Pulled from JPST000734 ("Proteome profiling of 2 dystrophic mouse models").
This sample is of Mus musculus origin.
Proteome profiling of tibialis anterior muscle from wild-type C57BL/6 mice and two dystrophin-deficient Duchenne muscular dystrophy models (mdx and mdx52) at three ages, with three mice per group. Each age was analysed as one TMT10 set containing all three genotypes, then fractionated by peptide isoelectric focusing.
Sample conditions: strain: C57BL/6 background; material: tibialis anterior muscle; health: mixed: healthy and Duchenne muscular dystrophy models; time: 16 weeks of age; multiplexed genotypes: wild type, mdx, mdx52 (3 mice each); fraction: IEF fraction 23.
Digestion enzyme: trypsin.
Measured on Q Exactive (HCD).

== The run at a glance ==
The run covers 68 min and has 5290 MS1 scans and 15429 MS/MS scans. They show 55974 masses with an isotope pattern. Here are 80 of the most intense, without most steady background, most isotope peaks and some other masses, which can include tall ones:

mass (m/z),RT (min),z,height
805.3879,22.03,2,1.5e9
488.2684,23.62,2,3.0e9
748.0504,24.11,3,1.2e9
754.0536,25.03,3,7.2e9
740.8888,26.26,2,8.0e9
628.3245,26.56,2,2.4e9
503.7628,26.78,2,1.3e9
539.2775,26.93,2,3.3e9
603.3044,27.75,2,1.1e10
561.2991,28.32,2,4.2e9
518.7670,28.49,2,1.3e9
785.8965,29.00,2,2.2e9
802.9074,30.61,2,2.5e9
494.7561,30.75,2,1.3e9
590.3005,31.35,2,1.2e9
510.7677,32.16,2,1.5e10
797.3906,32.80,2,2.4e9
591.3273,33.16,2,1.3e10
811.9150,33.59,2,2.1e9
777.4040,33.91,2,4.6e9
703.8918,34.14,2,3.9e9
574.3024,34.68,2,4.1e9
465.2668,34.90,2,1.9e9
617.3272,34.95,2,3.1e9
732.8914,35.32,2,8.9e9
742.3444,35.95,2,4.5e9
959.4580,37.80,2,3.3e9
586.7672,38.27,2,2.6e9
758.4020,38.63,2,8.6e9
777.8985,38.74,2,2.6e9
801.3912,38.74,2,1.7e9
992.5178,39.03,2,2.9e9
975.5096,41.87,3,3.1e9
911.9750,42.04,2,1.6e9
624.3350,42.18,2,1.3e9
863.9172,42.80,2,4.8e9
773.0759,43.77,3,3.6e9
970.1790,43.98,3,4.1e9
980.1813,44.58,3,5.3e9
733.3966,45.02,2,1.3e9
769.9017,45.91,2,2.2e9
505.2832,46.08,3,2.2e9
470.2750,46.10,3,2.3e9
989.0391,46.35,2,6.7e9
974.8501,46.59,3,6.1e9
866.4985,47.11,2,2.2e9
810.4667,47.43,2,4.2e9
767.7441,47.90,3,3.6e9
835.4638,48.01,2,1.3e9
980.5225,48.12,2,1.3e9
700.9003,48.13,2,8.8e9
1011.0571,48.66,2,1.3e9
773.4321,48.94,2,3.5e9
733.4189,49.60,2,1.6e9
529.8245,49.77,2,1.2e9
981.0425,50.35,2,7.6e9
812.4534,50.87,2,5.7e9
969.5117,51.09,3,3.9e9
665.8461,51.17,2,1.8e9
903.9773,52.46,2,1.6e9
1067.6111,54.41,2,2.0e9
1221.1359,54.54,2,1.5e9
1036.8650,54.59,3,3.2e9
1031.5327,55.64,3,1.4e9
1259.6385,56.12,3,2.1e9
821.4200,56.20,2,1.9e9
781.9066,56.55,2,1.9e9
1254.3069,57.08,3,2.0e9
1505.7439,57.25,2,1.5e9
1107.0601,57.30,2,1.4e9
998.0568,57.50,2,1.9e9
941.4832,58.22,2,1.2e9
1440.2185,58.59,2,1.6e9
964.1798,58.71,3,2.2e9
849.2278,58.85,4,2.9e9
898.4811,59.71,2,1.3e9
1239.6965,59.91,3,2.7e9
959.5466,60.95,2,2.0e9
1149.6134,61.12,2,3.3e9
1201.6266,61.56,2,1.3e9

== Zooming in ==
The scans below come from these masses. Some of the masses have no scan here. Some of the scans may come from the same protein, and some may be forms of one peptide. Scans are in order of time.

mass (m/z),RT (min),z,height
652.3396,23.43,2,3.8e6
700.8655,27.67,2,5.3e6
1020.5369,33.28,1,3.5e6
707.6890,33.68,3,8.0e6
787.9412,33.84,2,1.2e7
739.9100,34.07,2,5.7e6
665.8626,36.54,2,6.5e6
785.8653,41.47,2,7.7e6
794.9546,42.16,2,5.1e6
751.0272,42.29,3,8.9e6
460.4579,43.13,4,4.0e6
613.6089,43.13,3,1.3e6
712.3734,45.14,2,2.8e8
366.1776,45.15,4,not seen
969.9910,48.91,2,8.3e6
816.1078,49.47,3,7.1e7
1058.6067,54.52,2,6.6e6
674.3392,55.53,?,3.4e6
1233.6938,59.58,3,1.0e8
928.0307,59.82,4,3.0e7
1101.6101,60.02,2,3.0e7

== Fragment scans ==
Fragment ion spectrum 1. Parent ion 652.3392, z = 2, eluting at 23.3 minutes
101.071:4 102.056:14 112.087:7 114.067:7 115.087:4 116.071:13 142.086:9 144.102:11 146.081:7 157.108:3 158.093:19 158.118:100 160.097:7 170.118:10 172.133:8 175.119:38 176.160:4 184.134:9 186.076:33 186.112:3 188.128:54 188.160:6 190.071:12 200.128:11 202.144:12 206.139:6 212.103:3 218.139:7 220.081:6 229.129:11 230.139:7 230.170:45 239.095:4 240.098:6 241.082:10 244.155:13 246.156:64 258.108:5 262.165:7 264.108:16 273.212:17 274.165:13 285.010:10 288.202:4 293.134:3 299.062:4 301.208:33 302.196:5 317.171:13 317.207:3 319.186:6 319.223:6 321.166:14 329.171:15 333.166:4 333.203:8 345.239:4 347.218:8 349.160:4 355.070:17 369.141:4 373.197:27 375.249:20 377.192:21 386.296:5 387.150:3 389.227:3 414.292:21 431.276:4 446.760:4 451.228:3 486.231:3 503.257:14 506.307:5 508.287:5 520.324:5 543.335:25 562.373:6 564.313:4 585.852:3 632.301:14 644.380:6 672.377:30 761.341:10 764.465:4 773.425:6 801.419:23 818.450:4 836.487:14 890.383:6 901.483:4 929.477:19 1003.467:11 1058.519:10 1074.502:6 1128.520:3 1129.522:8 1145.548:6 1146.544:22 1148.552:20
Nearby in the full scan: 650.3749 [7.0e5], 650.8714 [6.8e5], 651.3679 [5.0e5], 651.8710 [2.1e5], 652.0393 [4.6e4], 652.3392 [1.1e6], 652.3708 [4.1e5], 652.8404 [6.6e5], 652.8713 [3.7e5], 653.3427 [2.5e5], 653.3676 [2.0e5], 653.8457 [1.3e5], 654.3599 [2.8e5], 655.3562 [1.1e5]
Candidates, best first:
* (tmt)-ALEEEQEAR (almost certain)
Fragment ions:
101.071,Imm-Q
102.056,Imm-E
112.087,Imm-R-NH3
157.108,y1-H2O
158.093,y1-NH3
175.119,y1
229.129,y2-NH3
230.170,whole tag
246.156,y2
273.212,a1
301.208,b1
369.141,EEQ-H2O internal
386.296,a2
387.150,EEQ internal
414.292,b2
486.231,y4-NH3
503.257,y4
543.335,b3
632.301,y5
644.380,a4
672.377,b4
761.341,y6
773.425,a5
801.419,b5
890.383,y7
901.483,a6
929.477,b6
1003.467,y8
1058.519,b7

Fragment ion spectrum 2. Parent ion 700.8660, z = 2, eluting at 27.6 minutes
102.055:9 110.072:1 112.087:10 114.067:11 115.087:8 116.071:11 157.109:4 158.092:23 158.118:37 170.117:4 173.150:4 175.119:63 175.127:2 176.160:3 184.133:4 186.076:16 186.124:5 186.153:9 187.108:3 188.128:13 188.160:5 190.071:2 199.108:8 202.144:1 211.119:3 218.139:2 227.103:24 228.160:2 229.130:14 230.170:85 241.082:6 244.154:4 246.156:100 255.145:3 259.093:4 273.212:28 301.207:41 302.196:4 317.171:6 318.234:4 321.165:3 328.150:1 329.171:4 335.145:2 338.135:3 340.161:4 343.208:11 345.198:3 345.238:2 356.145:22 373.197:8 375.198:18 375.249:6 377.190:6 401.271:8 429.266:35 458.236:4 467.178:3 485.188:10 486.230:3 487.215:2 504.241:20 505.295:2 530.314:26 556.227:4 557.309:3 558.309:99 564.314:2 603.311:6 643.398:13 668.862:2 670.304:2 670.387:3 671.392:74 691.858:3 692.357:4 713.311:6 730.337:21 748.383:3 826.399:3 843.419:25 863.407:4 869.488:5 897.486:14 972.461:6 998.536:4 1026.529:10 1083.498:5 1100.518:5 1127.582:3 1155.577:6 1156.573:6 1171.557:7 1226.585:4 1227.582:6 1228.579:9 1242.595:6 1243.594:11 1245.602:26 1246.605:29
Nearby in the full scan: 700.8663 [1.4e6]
Candidates, best first:
* (tmt)-AQELPEEEAR (almost certain)
Fragment ions:
102.055,Imm-E
112.087,Imm-R-NH3
157.109,y1-H2O
158.092,y1-NH3
175.119,y1
199.108,PE-CO internal
227.103,PE internal
229.130,y2-NH3
230.170,whole tag
241.082,EE-H2O internal
246.156,y2
259.093,EE internal
273.212,a1
301.207,b1
338.135,PEE-H2O internal
356.145,PEE internal
375.198,y3
401.271,a2
429.266,b2
485.188,PEEE internal
486.230,y4-H2O
487.215,y4-NH3
504.241,y4
530.314,a3
556.227,PEEEA internal
558.309,b3
643.398,a4
671.392,b4
691.858,precursor-H2O(2+)
692.357,precursor-NH3(2+)
713.311,y6-NH3
730.337,y6
826.399,y7-NH3
843.419,y7
869.488,a6
897.486,b6
972.461,y8
998.536,a7
1026.529,b7
1083.498,y9-NH3
1100.518,y9
1127.582,a8
1155.577,b8
1156.573,b8 iso1

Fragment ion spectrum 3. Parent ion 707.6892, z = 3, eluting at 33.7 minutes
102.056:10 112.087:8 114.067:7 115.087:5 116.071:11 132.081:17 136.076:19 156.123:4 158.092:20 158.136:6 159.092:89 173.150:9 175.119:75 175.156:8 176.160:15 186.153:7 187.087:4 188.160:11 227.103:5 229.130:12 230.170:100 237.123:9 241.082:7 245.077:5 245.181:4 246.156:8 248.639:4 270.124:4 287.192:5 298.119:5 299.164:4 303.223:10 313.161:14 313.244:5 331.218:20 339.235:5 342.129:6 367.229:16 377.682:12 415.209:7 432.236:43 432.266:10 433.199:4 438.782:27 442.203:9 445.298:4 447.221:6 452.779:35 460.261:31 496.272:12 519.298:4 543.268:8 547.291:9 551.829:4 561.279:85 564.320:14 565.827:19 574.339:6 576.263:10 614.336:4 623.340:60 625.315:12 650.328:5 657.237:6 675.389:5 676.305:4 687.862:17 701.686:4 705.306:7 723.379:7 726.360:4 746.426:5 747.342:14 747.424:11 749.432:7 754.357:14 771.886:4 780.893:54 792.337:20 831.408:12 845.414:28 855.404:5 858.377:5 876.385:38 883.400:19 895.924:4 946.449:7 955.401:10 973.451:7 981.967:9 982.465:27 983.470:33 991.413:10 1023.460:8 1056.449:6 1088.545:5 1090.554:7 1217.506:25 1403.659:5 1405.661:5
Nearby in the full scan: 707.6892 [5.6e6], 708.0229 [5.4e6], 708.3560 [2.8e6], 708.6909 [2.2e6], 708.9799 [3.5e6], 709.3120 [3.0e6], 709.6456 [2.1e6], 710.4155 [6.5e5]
Candidates, best first:
* (tmt)-TQ(deam)SK(tmt)PEDEADEWAR (almost certain)
Fragment ions:
102.056,Imm-E
112.087,Imm-R-NH3
158.092,y1-NH3
159.092,Imm-W
175.119,y1
227.103,PE internal
229.130,y2-NH3
230.170,whole tag
245.077,ED internal
246.156,y2
303.223,a1
331.218,b1
342.129,PED internal
415.209,y3-NH3
432.236,y3
432.266,a2
445.298,SK(tmt) internal
452.779,b4(2+)
460.261,b2
519.298,a3
543.268,y4-H2O
547.291,b3
561.279,y4
565.827,b6(2+)
574.339,Q(deam)SK(tmt) internal
614.336,b7-H2O(2+)
623.340,b7(2+)
657.237,PEDEAD internal
676.305,y5
687.862,b8(2+)
701.686,precursor-H2O(3+)
723.379,b9(2+)
747.342,y6
771.886,b10-H2O(2+)
780.893,b10(2+)
831.408,y12(2+)
845.414,b11(2+)
858.377,y7-H2O
876.385,y7
895.924,y13(2+)
991.413,y8
1217.506,y10

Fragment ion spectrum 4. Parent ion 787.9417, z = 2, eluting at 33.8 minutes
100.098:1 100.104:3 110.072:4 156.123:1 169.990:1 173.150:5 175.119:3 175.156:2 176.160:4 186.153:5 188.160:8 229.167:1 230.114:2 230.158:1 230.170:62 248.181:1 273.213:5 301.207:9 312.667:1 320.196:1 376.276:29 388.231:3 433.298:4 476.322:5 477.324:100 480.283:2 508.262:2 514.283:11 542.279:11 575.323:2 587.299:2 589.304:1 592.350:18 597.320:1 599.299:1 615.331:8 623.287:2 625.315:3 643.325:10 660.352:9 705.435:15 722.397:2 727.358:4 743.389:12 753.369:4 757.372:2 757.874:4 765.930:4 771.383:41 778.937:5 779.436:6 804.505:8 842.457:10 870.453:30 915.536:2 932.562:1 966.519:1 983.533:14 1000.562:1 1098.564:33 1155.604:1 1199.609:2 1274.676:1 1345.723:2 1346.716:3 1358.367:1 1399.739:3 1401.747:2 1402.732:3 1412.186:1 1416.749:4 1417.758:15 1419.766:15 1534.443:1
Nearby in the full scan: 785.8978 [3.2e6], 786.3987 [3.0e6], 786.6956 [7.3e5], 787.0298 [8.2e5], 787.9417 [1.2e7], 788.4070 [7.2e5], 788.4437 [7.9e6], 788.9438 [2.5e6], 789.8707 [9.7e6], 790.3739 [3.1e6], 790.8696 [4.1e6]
Candidates, best first:
* (tmt)-AD(-h2o)GSTQVIDTK(tmt) (more likely than not)
* (tmt)-ADGS(-h2o)TQVIDTK(tmt) (less likely)
The doubt is over which residue is modified.
Fragment ions, taking the likeliest candidate:
230.114,TQ internal
230.170,whole tag
273.213,a1
301.207,b1
376.276,y1
477.324,y2
514.283,a4
542.279,b4
575.323,y3-NH3
592.350,y3
615.331,a5
625.315,b5-H2O
643.325,b5
705.435,y4
743.389,a6
753.369,b6-H2O
771.383,b6
778.937,precursor-H2O(2+)
779.436,precursor-NH3(2+)
804.505,y5
842.457,a7
870.453,b7
915.536,y6-NH3
932.562,y6
983.533,b8
1098.564,b9
1199.609,b10
1274.676,y10

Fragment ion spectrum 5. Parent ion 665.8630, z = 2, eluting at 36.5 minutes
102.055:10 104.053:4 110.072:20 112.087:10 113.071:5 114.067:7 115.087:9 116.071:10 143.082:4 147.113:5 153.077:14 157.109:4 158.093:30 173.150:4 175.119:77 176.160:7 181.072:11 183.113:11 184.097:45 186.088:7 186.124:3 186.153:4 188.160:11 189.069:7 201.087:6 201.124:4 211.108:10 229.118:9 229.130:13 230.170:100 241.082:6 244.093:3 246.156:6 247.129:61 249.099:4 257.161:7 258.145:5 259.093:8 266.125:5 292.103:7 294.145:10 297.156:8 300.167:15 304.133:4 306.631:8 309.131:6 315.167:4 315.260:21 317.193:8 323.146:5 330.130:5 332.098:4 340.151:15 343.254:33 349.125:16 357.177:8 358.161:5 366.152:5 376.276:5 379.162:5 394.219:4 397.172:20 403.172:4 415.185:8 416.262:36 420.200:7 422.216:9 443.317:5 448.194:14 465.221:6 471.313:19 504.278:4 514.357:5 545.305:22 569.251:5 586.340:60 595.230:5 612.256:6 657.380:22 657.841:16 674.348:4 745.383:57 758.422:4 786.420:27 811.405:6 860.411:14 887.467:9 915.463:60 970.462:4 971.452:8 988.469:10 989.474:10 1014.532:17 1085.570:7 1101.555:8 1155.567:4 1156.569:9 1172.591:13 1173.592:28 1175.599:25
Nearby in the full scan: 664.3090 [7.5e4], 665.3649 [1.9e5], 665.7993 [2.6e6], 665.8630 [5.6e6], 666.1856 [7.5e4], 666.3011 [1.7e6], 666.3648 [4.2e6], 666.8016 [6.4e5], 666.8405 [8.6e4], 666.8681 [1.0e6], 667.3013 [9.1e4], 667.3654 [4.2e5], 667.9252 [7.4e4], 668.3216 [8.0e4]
Candidates, best first:
* (tmt)-LQDAEEVAAR (almost certain)
Fragment ions:
102.055,Imm-E
112.087,Imm-R-NH3
115.087,AA-CO internal
143.082,AA internal
157.109,y1-H2O
158.093,y1-NH3
175.119,y1
201.087,AE internal
201.124,EV-CO internal
211.108,EV-H2O internal
229.118,EV internal
229.130,y2-NH3
230.170,whole tag
241.082,EE-H2O internal
244.093,QD internal
246.156,y2
259.093,EE internal
300.167,y3-NH3
315.260,a1
317.193,y3
330.130,AEE internal
340.151,EEV-H2O internal
343.254,b1
358.161,EEV internal
416.262,y4
443.317,a2
471.313,b2
545.305,y5
586.340,b3
657.380,b4
674.348,y6
745.383,y7
758.422,a5
786.420,b5
860.411,y8
887.467,a6
915.463,b6
970.462,y9-H2O
971.452,y9-NH3
988.469,y9
989.474,y9 iso1
1014.532,b7
1085.570,b8

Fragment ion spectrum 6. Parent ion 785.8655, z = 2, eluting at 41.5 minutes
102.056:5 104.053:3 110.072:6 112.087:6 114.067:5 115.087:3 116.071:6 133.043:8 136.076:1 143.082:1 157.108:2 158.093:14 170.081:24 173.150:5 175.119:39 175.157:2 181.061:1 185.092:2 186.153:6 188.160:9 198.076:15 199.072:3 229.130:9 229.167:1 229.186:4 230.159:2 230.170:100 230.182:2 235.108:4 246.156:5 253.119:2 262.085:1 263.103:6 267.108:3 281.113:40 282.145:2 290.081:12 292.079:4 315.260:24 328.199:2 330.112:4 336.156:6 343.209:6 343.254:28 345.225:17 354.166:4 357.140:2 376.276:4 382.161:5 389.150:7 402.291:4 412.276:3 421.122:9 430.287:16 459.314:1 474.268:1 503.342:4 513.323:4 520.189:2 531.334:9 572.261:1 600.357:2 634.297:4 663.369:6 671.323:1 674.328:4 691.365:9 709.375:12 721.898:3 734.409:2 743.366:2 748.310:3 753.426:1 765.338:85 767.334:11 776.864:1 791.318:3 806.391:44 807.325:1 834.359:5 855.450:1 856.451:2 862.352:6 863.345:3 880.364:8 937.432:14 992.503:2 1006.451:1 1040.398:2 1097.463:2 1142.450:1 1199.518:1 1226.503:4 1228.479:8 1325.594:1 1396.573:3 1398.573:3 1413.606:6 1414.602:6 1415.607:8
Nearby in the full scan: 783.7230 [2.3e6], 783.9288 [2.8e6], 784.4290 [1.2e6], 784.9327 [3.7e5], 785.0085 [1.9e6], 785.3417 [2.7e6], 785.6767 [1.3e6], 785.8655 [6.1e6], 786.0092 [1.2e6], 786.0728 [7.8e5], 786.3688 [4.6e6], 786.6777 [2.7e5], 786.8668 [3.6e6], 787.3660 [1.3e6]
Candidates, best first:
* (tmt)-LSTC(cam)DMC(cam)EVAR (almost certain)
Fragment ions:
102.056,Imm-E
104.053,Imm-M
112.087,Imm-R-NH3
133.043,Imm-C(cam)
157.108,y1-H2O
158.093,y1-NH3
175.119,y1
229.130,y2-NH3
230.170,whole tag
246.156,y2
262.085,TC(cam) internal
290.081,C(cam)E internal
292.079,MC(cam) internal
315.260,a1
328.199,y3-NH3
343.254,b1
345.225,y3
389.150,C(cam)EV internal
402.291,a2
412.276,b2-H2O
421.122,MC(cam)E internal
430.287,b2
474.268,y4
503.342,a3
513.323,b3-H2O
520.189,MC(cam)EV internal
531.334,b3
634.297,y5
663.369,a4
691.365,b4
748.310,y6-NH3
765.338,y6
776.864,precursor-H2O(2+)
806.391,b5
862.352,y7-H2O
863.345,y7-NH3
880.364,y7
937.432,b6
1040.398,y8
1097.463,b7
1226.503,b8
1228.479,y10

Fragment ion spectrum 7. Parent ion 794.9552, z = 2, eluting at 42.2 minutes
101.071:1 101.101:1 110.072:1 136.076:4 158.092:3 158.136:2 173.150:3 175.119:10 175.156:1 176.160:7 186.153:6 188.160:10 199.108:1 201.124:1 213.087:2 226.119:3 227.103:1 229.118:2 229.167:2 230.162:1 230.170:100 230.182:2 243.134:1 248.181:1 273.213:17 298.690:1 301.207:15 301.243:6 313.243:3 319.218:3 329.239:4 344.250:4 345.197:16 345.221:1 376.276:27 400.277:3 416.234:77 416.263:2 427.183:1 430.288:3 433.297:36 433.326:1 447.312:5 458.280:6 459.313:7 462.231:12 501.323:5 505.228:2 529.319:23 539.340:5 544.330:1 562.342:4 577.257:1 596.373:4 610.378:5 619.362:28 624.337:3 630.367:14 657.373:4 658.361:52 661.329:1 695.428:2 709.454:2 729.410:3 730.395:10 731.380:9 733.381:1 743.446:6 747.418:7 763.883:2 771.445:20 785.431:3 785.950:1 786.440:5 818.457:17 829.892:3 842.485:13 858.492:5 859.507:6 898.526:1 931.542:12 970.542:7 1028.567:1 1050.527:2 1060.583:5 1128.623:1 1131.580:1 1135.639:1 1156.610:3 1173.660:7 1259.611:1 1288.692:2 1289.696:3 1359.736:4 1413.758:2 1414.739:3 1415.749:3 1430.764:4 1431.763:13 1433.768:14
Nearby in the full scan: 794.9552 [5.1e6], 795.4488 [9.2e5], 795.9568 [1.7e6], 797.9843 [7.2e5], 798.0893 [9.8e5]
Candidates, best first:
* (tmt)-ADLELAQGEGK(tmt) (almost certain)
Fragment ions:
101.071,Imm-Q
201.124,DL-CO internal
229.118,DL internal
230.170,whole tag
243.134,LE internal
273.213,a1
301.207,b1
376.276,y1
416.234,b2
433.297,y2
501.323,a3
529.319,b3
544.330,y3-H2O
562.342,y3
619.362,y4
630.367,a4
658.361,b4
729.410,y5-H2O
730.395,y5-NH3
743.446,a5
747.418,y5
771.445,b5
785.950,precursor-H2O(2+)
786.440,precursor-NH3(2+)
818.457,y6
842.485,b6
931.542,y7
970.542,b7
1060.583,y8
1156.610,b9
1173.660,y9
1288.692,y10

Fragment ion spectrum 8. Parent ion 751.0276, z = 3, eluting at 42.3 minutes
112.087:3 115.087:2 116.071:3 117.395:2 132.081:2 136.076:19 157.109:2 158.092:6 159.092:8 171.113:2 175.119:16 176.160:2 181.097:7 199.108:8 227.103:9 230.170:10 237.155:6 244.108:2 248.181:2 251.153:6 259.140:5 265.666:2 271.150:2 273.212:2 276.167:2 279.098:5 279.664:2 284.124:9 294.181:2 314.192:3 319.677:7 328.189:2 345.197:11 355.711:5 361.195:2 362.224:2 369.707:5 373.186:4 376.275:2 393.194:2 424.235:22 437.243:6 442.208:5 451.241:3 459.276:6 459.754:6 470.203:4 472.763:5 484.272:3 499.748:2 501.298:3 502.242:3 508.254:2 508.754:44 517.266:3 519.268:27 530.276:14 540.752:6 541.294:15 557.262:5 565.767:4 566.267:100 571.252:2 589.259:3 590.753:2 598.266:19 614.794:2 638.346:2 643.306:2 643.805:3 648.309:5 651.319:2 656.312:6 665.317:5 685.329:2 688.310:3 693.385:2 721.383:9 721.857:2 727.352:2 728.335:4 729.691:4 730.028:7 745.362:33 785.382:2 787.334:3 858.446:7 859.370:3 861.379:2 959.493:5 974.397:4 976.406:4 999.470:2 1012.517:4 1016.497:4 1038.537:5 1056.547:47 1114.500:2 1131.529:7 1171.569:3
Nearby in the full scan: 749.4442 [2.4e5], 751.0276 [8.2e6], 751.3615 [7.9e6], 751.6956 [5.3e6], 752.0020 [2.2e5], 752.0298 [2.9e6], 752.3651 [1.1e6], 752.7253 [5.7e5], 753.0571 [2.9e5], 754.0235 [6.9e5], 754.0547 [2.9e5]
Candidates, best first:
* (tmt)-DRGPM(ox)YDDPTLPEGWTR (almost certain)
Fragment ions:
112.087,Imm-R-NH3
136.076,Imm-Y
157.109,y1-H2O
158.092,y1-NH3
159.092,Imm-W
171.113,PT-CO internal
175.119,y1
181.097,PT-H2O internal
199.108,PT internal
227.103,PE internal
230.170,whole tag
244.108,GW internal
251.153,b2(2+)
259.140,y2-NH3
271.150,b3-NH3(2+)
276.167,y2
279.098,YD internal
279.664,b3(2+)
284.124,PEG internal
319.677,b4-NH3(2+)
328.189,b4(2+)
345.197,b1
373.186,y6(2+)
393.194,b5-NH3(2+)
470.203,PEGW internal
484.272,b2-NH3
501.298,b2
502.242,y4-NH3
519.268,y4
540.752,b7(2+)
541.294,b3-NH3
571.252,PEGWT internal
589.259,b8-H2O(2+)
598.266,b8(2+)
638.346,b4-NH3
643.805,y11(2+)
648.309,y5
688.310,b10-H2O(2+)
727.352,y6-H2O
728.335,y6-NH3
729.691,precursor-CH4SO(3+)
730.028,precursor-CH4SO(3+) iso1
745.362,y6
785.382,b5-NH3
858.446,y7
959.493,y8
1016.497,b7-CH4SO
1038.537,y9-H2O
1056.547,y9
1131.529,b8-CH4SO
1171.569,y10

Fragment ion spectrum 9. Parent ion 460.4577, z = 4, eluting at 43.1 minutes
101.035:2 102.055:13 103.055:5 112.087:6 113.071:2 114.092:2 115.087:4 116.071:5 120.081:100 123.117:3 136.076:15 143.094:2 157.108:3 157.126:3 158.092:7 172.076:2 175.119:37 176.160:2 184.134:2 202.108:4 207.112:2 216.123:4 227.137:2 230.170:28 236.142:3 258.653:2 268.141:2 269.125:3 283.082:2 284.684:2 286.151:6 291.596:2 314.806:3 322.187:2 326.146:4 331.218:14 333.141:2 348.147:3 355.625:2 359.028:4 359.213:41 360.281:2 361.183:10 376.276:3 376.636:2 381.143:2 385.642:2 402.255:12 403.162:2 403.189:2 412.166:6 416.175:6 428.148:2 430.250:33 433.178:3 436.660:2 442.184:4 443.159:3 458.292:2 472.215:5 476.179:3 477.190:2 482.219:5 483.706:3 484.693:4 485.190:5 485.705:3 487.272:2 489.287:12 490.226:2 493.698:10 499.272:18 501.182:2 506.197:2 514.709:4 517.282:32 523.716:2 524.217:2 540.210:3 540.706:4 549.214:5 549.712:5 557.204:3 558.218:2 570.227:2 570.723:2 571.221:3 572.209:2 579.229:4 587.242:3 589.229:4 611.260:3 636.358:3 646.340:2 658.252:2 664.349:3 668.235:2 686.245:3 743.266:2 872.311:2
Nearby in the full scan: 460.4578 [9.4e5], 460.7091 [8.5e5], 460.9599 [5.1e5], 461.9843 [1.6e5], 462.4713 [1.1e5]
Candidates, best first:
* (tmt)-EASFEYLQNEGER with a calcium ion in place of two protons (+37.947 Da) (unlocalised) (highly likely)
Fragment ions:
102.055,Imm-E
112.087,Imm-R-NH3
120.081,Imm-F
136.076,Imm-Y
157.108,y1-H2O
158.092,y1-NH3
175.119,y1
230.170,whole tag
286.151,y2-H2O
331.218,a1
359.213,b1
361.183,y3
376.636,y6-H2O(2+)
385.642,y6(2+)
402.255,a2
430.250,b2
433.178,y7-H2O(2+)
442.184,y7(2+)
489.287,a3
499.272,b3-H2O
514.709,y8-H2O(2+)
517.282,b3
523.716,y8(2+)
524.217,y8(2+) iso1
579.229,y9-H2O(2+)
636.358,a4
646.340,b4-H2O
664.349,b4

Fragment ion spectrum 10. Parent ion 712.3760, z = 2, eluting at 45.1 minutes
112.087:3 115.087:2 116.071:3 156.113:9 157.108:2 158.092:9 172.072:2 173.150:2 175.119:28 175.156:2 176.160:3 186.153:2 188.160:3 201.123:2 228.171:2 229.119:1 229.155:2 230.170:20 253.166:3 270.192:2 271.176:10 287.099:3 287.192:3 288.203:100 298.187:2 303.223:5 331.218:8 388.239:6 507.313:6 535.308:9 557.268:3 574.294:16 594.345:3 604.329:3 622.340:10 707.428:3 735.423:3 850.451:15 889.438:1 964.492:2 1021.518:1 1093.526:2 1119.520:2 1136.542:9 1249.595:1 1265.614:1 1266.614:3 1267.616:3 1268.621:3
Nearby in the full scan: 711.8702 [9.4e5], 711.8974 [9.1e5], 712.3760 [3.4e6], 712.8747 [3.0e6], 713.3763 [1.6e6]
Candidates, best first:
* (tmt)-TGFSLDNGDLR (almost certain)
Fragment ions:
112.087,Imm-R-NH3
157.108,y1-H2O
158.092,y1-NH3
172.072,NG internal
175.119,y1
201.123,SL internal
229.119,LD internal
230.170,whole tag
270.192,y2-H2O
271.176,y2-NH3
287.099,DNG internal
288.203,y2
303.223,a1
331.218,b1
388.239,b2
507.313,a3
535.308,b3
557.268,y5-NH3
574.294,y5
594.345,a4
604.329,b4-H2O
622.340,b4
707.428,a5
735.423,b5
850.451,b6
889.438,y8
964.492,b7
1021.518,b8
1093.526,y10
1119.520,b9-NH3
1136.542,b9

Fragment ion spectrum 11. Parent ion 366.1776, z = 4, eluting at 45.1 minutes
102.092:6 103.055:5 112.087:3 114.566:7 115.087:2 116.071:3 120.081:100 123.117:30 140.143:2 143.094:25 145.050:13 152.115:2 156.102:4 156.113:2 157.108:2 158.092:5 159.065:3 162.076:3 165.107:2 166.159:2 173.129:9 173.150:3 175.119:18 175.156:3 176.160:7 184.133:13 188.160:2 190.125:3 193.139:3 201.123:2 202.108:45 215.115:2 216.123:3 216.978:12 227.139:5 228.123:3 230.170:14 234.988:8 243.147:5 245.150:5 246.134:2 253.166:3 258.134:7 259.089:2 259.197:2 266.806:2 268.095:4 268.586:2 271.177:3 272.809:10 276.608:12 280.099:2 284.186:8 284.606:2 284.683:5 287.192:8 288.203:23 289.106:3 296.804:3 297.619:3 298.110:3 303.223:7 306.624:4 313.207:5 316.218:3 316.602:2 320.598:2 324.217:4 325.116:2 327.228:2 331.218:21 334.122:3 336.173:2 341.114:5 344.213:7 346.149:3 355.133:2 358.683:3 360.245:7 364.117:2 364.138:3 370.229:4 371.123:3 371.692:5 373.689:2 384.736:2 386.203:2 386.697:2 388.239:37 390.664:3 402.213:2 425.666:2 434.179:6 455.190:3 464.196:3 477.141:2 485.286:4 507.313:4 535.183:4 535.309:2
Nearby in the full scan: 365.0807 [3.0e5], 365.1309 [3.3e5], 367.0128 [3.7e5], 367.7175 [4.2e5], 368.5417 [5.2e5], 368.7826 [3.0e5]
Compared with scan 10, the neutral mass is about 37.94 Da heavier. The peaks in common include that scan's b1, b2, b3, y1 and y2.
Candidates, best first:
* (tmt)-TGFSLDNGDLR, carrying a calcium ion in place of two protons (+37.947 Da) at an undetermined site (highly likely)
Fragment ions:
112.087,Imm-R-NH3
120.081,Imm-F
157.108,y1-H2O
158.092,y1-NH3
175.119,y1
230.170,whole tag
271.177,y2-NH3
288.203,y2
303.223,a1
331.218,b1
355.133,y6-H2O(2+)
360.245,a2
364.138,y6(2+)
370.229,b2-H2O
386.203,y3-NH3
388.239,b2
455.190,y8-H2O(2+)
464.196,y8(2+)
507.313,a3
535.309,b3

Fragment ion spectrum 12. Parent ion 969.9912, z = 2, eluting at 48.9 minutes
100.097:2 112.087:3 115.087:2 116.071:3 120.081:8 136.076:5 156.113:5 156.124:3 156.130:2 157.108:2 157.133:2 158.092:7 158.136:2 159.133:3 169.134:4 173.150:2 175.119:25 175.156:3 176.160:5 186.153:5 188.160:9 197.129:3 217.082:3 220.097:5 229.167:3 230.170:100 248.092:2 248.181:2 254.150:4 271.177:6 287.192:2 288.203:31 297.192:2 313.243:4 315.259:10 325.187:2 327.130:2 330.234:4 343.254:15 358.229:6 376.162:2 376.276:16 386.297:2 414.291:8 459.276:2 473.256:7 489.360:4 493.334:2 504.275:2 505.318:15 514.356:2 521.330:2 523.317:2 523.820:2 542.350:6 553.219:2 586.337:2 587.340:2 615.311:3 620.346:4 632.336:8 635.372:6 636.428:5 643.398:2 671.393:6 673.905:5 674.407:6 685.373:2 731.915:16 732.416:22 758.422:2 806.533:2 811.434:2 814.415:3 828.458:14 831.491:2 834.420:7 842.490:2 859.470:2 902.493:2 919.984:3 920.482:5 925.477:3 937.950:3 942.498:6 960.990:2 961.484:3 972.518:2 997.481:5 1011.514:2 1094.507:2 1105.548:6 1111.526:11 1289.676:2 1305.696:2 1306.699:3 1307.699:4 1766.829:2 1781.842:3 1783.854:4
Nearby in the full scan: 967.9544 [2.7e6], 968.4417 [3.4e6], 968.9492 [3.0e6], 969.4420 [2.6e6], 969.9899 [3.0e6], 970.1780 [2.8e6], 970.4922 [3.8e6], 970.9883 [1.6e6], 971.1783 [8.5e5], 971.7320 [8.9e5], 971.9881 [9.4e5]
Candidates, best first:
* (tmt)-FNDK(succ)YNPVGASELR (highly likely)
Fragment ions:
112.087,Imm-R-NH3
120.081,Imm-F
136.076,Imm-Y
157.108,y1-H2O
158.092,y1-NH3
175.119,y1
230.170,whole tag
254.150,PVG internal
271.177,y2-NH3
288.203,y2
325.187,PVGA internal
504.275,y4
615.311,y6-NH3
632.336,y6
811.434,y8-NH3
828.458,y8
834.420,b4
925.477,y9-NH3
942.498,y9
960.990,precursor-H2O(2+)
961.484,precursor-NH3(2+)
997.481,b5
1094.507,b6-NH3
1111.526,b6

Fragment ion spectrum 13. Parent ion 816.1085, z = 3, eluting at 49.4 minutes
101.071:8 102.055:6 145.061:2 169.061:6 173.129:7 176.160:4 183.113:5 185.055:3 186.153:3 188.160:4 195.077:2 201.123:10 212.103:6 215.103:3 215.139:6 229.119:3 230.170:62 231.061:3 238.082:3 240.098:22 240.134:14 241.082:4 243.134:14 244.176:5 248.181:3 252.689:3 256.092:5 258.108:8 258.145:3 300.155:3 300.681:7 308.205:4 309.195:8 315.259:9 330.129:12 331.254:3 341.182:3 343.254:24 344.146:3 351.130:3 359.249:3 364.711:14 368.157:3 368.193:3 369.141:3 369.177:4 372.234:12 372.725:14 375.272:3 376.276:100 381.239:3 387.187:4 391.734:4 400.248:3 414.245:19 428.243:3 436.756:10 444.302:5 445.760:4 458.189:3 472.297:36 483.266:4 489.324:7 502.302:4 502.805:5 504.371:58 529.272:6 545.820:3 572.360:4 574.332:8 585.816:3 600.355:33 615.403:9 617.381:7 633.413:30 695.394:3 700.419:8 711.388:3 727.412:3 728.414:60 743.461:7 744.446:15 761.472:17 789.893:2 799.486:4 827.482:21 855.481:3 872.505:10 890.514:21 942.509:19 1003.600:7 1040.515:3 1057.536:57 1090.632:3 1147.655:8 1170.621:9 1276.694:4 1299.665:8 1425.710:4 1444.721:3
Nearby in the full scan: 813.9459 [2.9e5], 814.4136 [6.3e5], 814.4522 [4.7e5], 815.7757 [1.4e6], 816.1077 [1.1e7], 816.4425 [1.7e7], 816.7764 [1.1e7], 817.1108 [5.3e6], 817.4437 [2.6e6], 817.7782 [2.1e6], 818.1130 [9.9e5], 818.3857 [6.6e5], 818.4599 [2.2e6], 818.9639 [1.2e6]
Candidates, best first: unidentified

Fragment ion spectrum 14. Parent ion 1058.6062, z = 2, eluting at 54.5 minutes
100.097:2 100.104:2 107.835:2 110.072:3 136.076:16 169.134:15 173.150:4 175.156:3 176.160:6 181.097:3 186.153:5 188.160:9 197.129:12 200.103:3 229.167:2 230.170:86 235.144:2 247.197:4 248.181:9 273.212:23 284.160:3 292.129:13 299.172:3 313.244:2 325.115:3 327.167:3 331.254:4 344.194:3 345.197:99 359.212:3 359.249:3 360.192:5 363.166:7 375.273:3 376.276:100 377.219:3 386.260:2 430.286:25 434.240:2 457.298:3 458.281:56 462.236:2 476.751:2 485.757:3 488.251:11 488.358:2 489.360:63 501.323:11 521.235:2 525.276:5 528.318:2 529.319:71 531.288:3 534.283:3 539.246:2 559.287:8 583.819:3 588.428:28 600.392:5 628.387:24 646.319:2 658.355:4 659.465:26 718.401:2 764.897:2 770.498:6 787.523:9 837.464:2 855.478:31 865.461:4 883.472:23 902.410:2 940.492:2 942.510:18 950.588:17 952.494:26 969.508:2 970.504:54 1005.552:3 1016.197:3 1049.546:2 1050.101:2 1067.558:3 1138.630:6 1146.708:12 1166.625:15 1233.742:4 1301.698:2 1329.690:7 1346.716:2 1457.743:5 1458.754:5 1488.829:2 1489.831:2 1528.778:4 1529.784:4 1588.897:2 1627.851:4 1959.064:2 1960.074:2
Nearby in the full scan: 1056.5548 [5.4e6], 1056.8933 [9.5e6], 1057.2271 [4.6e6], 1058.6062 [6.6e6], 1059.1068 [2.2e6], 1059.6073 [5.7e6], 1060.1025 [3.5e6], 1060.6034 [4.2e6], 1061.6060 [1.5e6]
Candidates, best first:
* (tmt)-DLAVD(-h2o)SASPVYQAVIK(tmt) (more likely than not)
* (tmt)-DLAVDS(-h2o)ASPVYQAVIK(tmt) (less likely)
The doubt is over which residue is modified.
Fragment ions, taking the likeliest candidate:
136.076,Imm-Y
169.134,PV-CO internal
197.129,PV internal
200.103,QA internal
230.170,whole tag
284.160,SPV internal
292.129,YQ internal
299.172,QAV internal
345.197,b1
359.249,y1-NH3
360.192,PVY internal
363.166,YQA internal
376.276,y1
430.286,a2
458.281,b2
462.236,VYQA internal
488.251,PVYQ internal
489.360,y2
501.323,a3
529.319,b3
559.287,PVYQA internal
588.428,y3
600.392,a4
628.387,b4
658.355,PVYQAV internal
659.465,y4
770.498,y5-NH3
787.523,y5
855.478,a7
865.461,b7-H2O
883.472,b7
942.510,a8
950.588,y6
952.494,b8-H2O
970.504,b8
1049.546,b9-H2O
1050.101,precursor-NH3(2+)
1067.558,b9
1138.630,a10
1146.708,y8
1166.625,b10
1233.742,y9
1301.698,a11
1329.690,b11
1457.743,b12
1458.754,b12 iso1
1488.829,y12
1489.831,y12 iso1
1528.778,b13
1529.784,b13 iso1
1627.851,b14

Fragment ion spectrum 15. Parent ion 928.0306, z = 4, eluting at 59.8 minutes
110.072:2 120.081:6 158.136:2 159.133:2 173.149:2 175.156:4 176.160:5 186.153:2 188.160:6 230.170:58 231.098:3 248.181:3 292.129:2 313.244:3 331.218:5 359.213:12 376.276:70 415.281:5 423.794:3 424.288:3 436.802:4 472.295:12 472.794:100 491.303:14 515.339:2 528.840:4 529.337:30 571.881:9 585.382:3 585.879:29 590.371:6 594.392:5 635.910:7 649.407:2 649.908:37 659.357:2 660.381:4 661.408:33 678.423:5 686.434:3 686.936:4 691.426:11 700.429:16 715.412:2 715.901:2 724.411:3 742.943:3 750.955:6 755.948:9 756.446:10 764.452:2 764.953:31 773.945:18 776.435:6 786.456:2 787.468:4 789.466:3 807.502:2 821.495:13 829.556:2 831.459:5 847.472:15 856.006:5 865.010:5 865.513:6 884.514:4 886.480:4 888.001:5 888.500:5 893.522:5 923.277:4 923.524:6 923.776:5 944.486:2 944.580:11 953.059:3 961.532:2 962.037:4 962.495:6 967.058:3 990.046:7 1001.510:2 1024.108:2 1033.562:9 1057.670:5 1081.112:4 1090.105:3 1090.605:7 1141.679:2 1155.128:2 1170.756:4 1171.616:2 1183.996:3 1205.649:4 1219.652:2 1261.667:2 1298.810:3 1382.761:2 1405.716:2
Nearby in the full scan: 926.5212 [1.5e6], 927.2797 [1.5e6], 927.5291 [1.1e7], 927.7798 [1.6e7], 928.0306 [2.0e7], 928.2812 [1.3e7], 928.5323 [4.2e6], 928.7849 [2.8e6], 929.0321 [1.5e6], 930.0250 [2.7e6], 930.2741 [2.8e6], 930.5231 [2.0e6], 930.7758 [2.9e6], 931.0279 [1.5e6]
Candidates, best first:
* (tmt)-ELK(tmt)DLLQTELSGFLDVQK(tmt)DADAVDK(tmt) selected as M+2 (almost certain)
Fragment ions:
120.081,Imm-F
230.170,whole tag
231.098,TE internal
292.129,SGF internal
331.218,a1
359.213,b1
376.276,y1
415.281,b3(2+)
472.295,b2
472.794,b4(2+)
491.303,y2
529.337,b5(2+)
585.879,b6(2+)
590.371,y3
649.908,b7(2+)
659.357,K(tmt)DAD internal
660.381,y8(2+)
661.408,y4
691.426,b8-H2O(2+)
700.429,b8(2+)
715.412,y9-H2O(2+)
715.901,y9-NH3(2+)
724.411,y9(2+)
755.948,b9-H2O(2+)
756.446,b9-NH3(2+)
764.953,b9(2+)
773.945,y10(2+)
776.435,y5
821.495,b10(2+)
829.556,b3
831.459,y11(2+)
847.472,y6
856.006,b11-H2O(2+)
865.010,b11(2+)
865.513,b11(2+) iso1
884.514,b12-H2O(2+)
888.001,y12(2+)
888.500,y12(2+) iso1
893.522,b12(2+)
923.277,precursor-NH3(4+)
923.524,precursor-NH3(4+) iso1
923.776,precursor-NH3(4+) iso2
944.486,y7-H2O
944.580,b4
961.532,y13(2+)
962.037,y13(2+) iso1
962.495,y7
967.058,b13(2+)
990.046,y14(2+)
1033.562,y15(2+)
1057.670,b5
1081.112,b15(2+)
1090.105,y16(2+)
1090.605,y16(2+) iso1
1170.756,b6
1298.810,b7

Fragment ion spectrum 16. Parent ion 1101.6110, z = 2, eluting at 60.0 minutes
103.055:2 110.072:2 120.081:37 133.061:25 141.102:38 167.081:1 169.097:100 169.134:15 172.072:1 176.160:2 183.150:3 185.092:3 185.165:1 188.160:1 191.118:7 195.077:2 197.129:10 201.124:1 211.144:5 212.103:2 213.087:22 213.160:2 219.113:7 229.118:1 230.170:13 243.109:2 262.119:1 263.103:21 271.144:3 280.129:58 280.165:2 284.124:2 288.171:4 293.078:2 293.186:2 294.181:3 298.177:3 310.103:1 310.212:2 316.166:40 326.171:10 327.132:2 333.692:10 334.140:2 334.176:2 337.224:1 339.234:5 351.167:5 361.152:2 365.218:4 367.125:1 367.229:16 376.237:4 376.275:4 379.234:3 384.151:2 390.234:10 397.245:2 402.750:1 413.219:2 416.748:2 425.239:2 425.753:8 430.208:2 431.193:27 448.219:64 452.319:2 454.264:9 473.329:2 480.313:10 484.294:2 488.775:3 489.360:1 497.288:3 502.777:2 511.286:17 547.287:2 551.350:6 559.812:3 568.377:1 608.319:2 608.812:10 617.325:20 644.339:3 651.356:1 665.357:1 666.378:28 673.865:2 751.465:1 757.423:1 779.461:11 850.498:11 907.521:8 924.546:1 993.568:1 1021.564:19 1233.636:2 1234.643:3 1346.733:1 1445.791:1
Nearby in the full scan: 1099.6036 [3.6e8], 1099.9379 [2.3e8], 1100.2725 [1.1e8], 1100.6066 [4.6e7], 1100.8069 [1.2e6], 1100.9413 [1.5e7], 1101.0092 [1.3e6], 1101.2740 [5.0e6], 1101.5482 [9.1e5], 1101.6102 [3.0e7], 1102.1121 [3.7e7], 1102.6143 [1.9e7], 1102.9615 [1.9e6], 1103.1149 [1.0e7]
Candidates, best first:
* (tmt)-HIADLAGNPDLVLPVPAFN (almost certain)
Fragment ions:
110.072,Imm-H
120.081,Imm-F
133.061,y1
141.102,PA-CO internal
169.097,PA internal
169.134,PV-CO internal
172.072,GN internal
183.150,LP-CO internal
185.092,PD-CO internal
185.165,LV-CO internal
191.118,AF-CO internal
197.129,PV internal
201.124,DL-CO internal
211.144,LP internal
212.103,NP internal
213.087,PD internal
213.160,LV internal
219.113,AF internal
229.118,DL internal
230.170,whole tag
243.109,AGN internal
262.119,y2-H2O
263.103,y2-NH3
280.129,y2
294.181,PVP internal
310.212,VLP internal
316.166,PAF internal
326.171,PDL internal
327.132,NPD internal
334.140,y3-NH3
339.234,a1
351.167,y3
365.218,PVPA internal
367.229,b1
384.151,GNPD internal
425.239,PDLV internal
430.208,y4-H2O
431.193,y4-NH3
448.219,y4
452.319,a2
480.313,b2
547.287,y5
551.350,b3
559.812,b9(2+)
608.319,b10-H2O(2+)
608.812,b10-NH3(2+)
617.325,b10(2+)
644.339,y6
665.357,b11-NH3(2+)
666.378,b4
673.865,b11(2+)
751.465,a5
757.423,y7
779.461,b5
850.498,b6
907.521,b7
993.568,a8
1021.564,b8
1233.636,b10
1234.643,b10 iso1
1346.733,b11
1445.791,b12

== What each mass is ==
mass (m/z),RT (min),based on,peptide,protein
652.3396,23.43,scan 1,(tmt)-ALEEEQEAR,Myh14
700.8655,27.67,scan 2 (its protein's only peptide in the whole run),(tmt)-AQELPEEEAR,Sspn (rests on one peptide)
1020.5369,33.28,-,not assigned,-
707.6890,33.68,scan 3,(tmt)-TQ(deam)SK(tmt)PEDEADEWAR,Ldb3
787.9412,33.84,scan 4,(tmt)-AD(-h2o)GSTQVIDTK(tmt) (site uncertain),Dld
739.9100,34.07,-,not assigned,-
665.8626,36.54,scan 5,(tmt)-LQDAEEVAAR,Pcnt
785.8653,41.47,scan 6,(tmt)-LSTC(cam)DMC(cam)EVAR,Ampd1
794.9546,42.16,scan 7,(tmt)-ADLELAQGEGK(tmt),Pcnt
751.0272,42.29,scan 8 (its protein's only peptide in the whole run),(tmt)-DRGPM(ox)YDDPTLPEGWTR,Mecp2 (rests on one peptide)
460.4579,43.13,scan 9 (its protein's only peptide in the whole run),(tmt)-EASFEYLQNEGER with a calcium ion in place of two protons (+37.947 Da); the site is not settled,Acaca (or a close relative) (rests on one peptide)
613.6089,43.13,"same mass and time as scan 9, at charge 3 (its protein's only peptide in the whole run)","(tmt)-EASFEYLQNEGER plus a calcium ion in place of two protons (+37.947 Da), site not determined",Acaca (or a close relative) (rests on one peptide)
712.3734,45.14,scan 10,(tmt)-TGFSLDNGDLR,Nsfl1c
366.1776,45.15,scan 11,"(tmt)-TGFSLDNGDLR, carrying a calcium ion in place of two protons (+37.947 Da) at an undetermined site",Nsfl1c
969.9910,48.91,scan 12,(tmt)-FNDK(succ)YNPVGASELR,Ampd1
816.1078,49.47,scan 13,not assigned,-
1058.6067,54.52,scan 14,(tmt)-DLAVD(-h2o)SASPVYQAVIK(tmt) (site uncertain),Ldb3
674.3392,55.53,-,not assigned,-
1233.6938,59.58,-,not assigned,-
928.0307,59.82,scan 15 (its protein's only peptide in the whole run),(tmt)-ELK(tmt)DLLQTELSGFLDVQK(tmt)DADAVDK(tmt) selected as M+2,S100a1 (rests on one peptide)
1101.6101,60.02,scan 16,(tmt)-HIADLAGNPDLVLPVPAFN,Eno3

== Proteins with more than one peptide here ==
- Scans 3 and 14: 2 peptides of LIM domain-binding protein 3 (Ldb3, Q9JKS4). These scans cover residues 233-262 of its 723 residues.
- Scans 5 and 7: 2 peptides of Pericentrin (Pcnt, P48725). These scans cover residues 920-930 and 1549-1558 of its 2898 residues.
- Scans 6 and 12: 2 peptides of AMP deaminase 1 (Ampd1, Q3V1D3). These scans cover residues 373-386 and 672-682 of its 745 residues.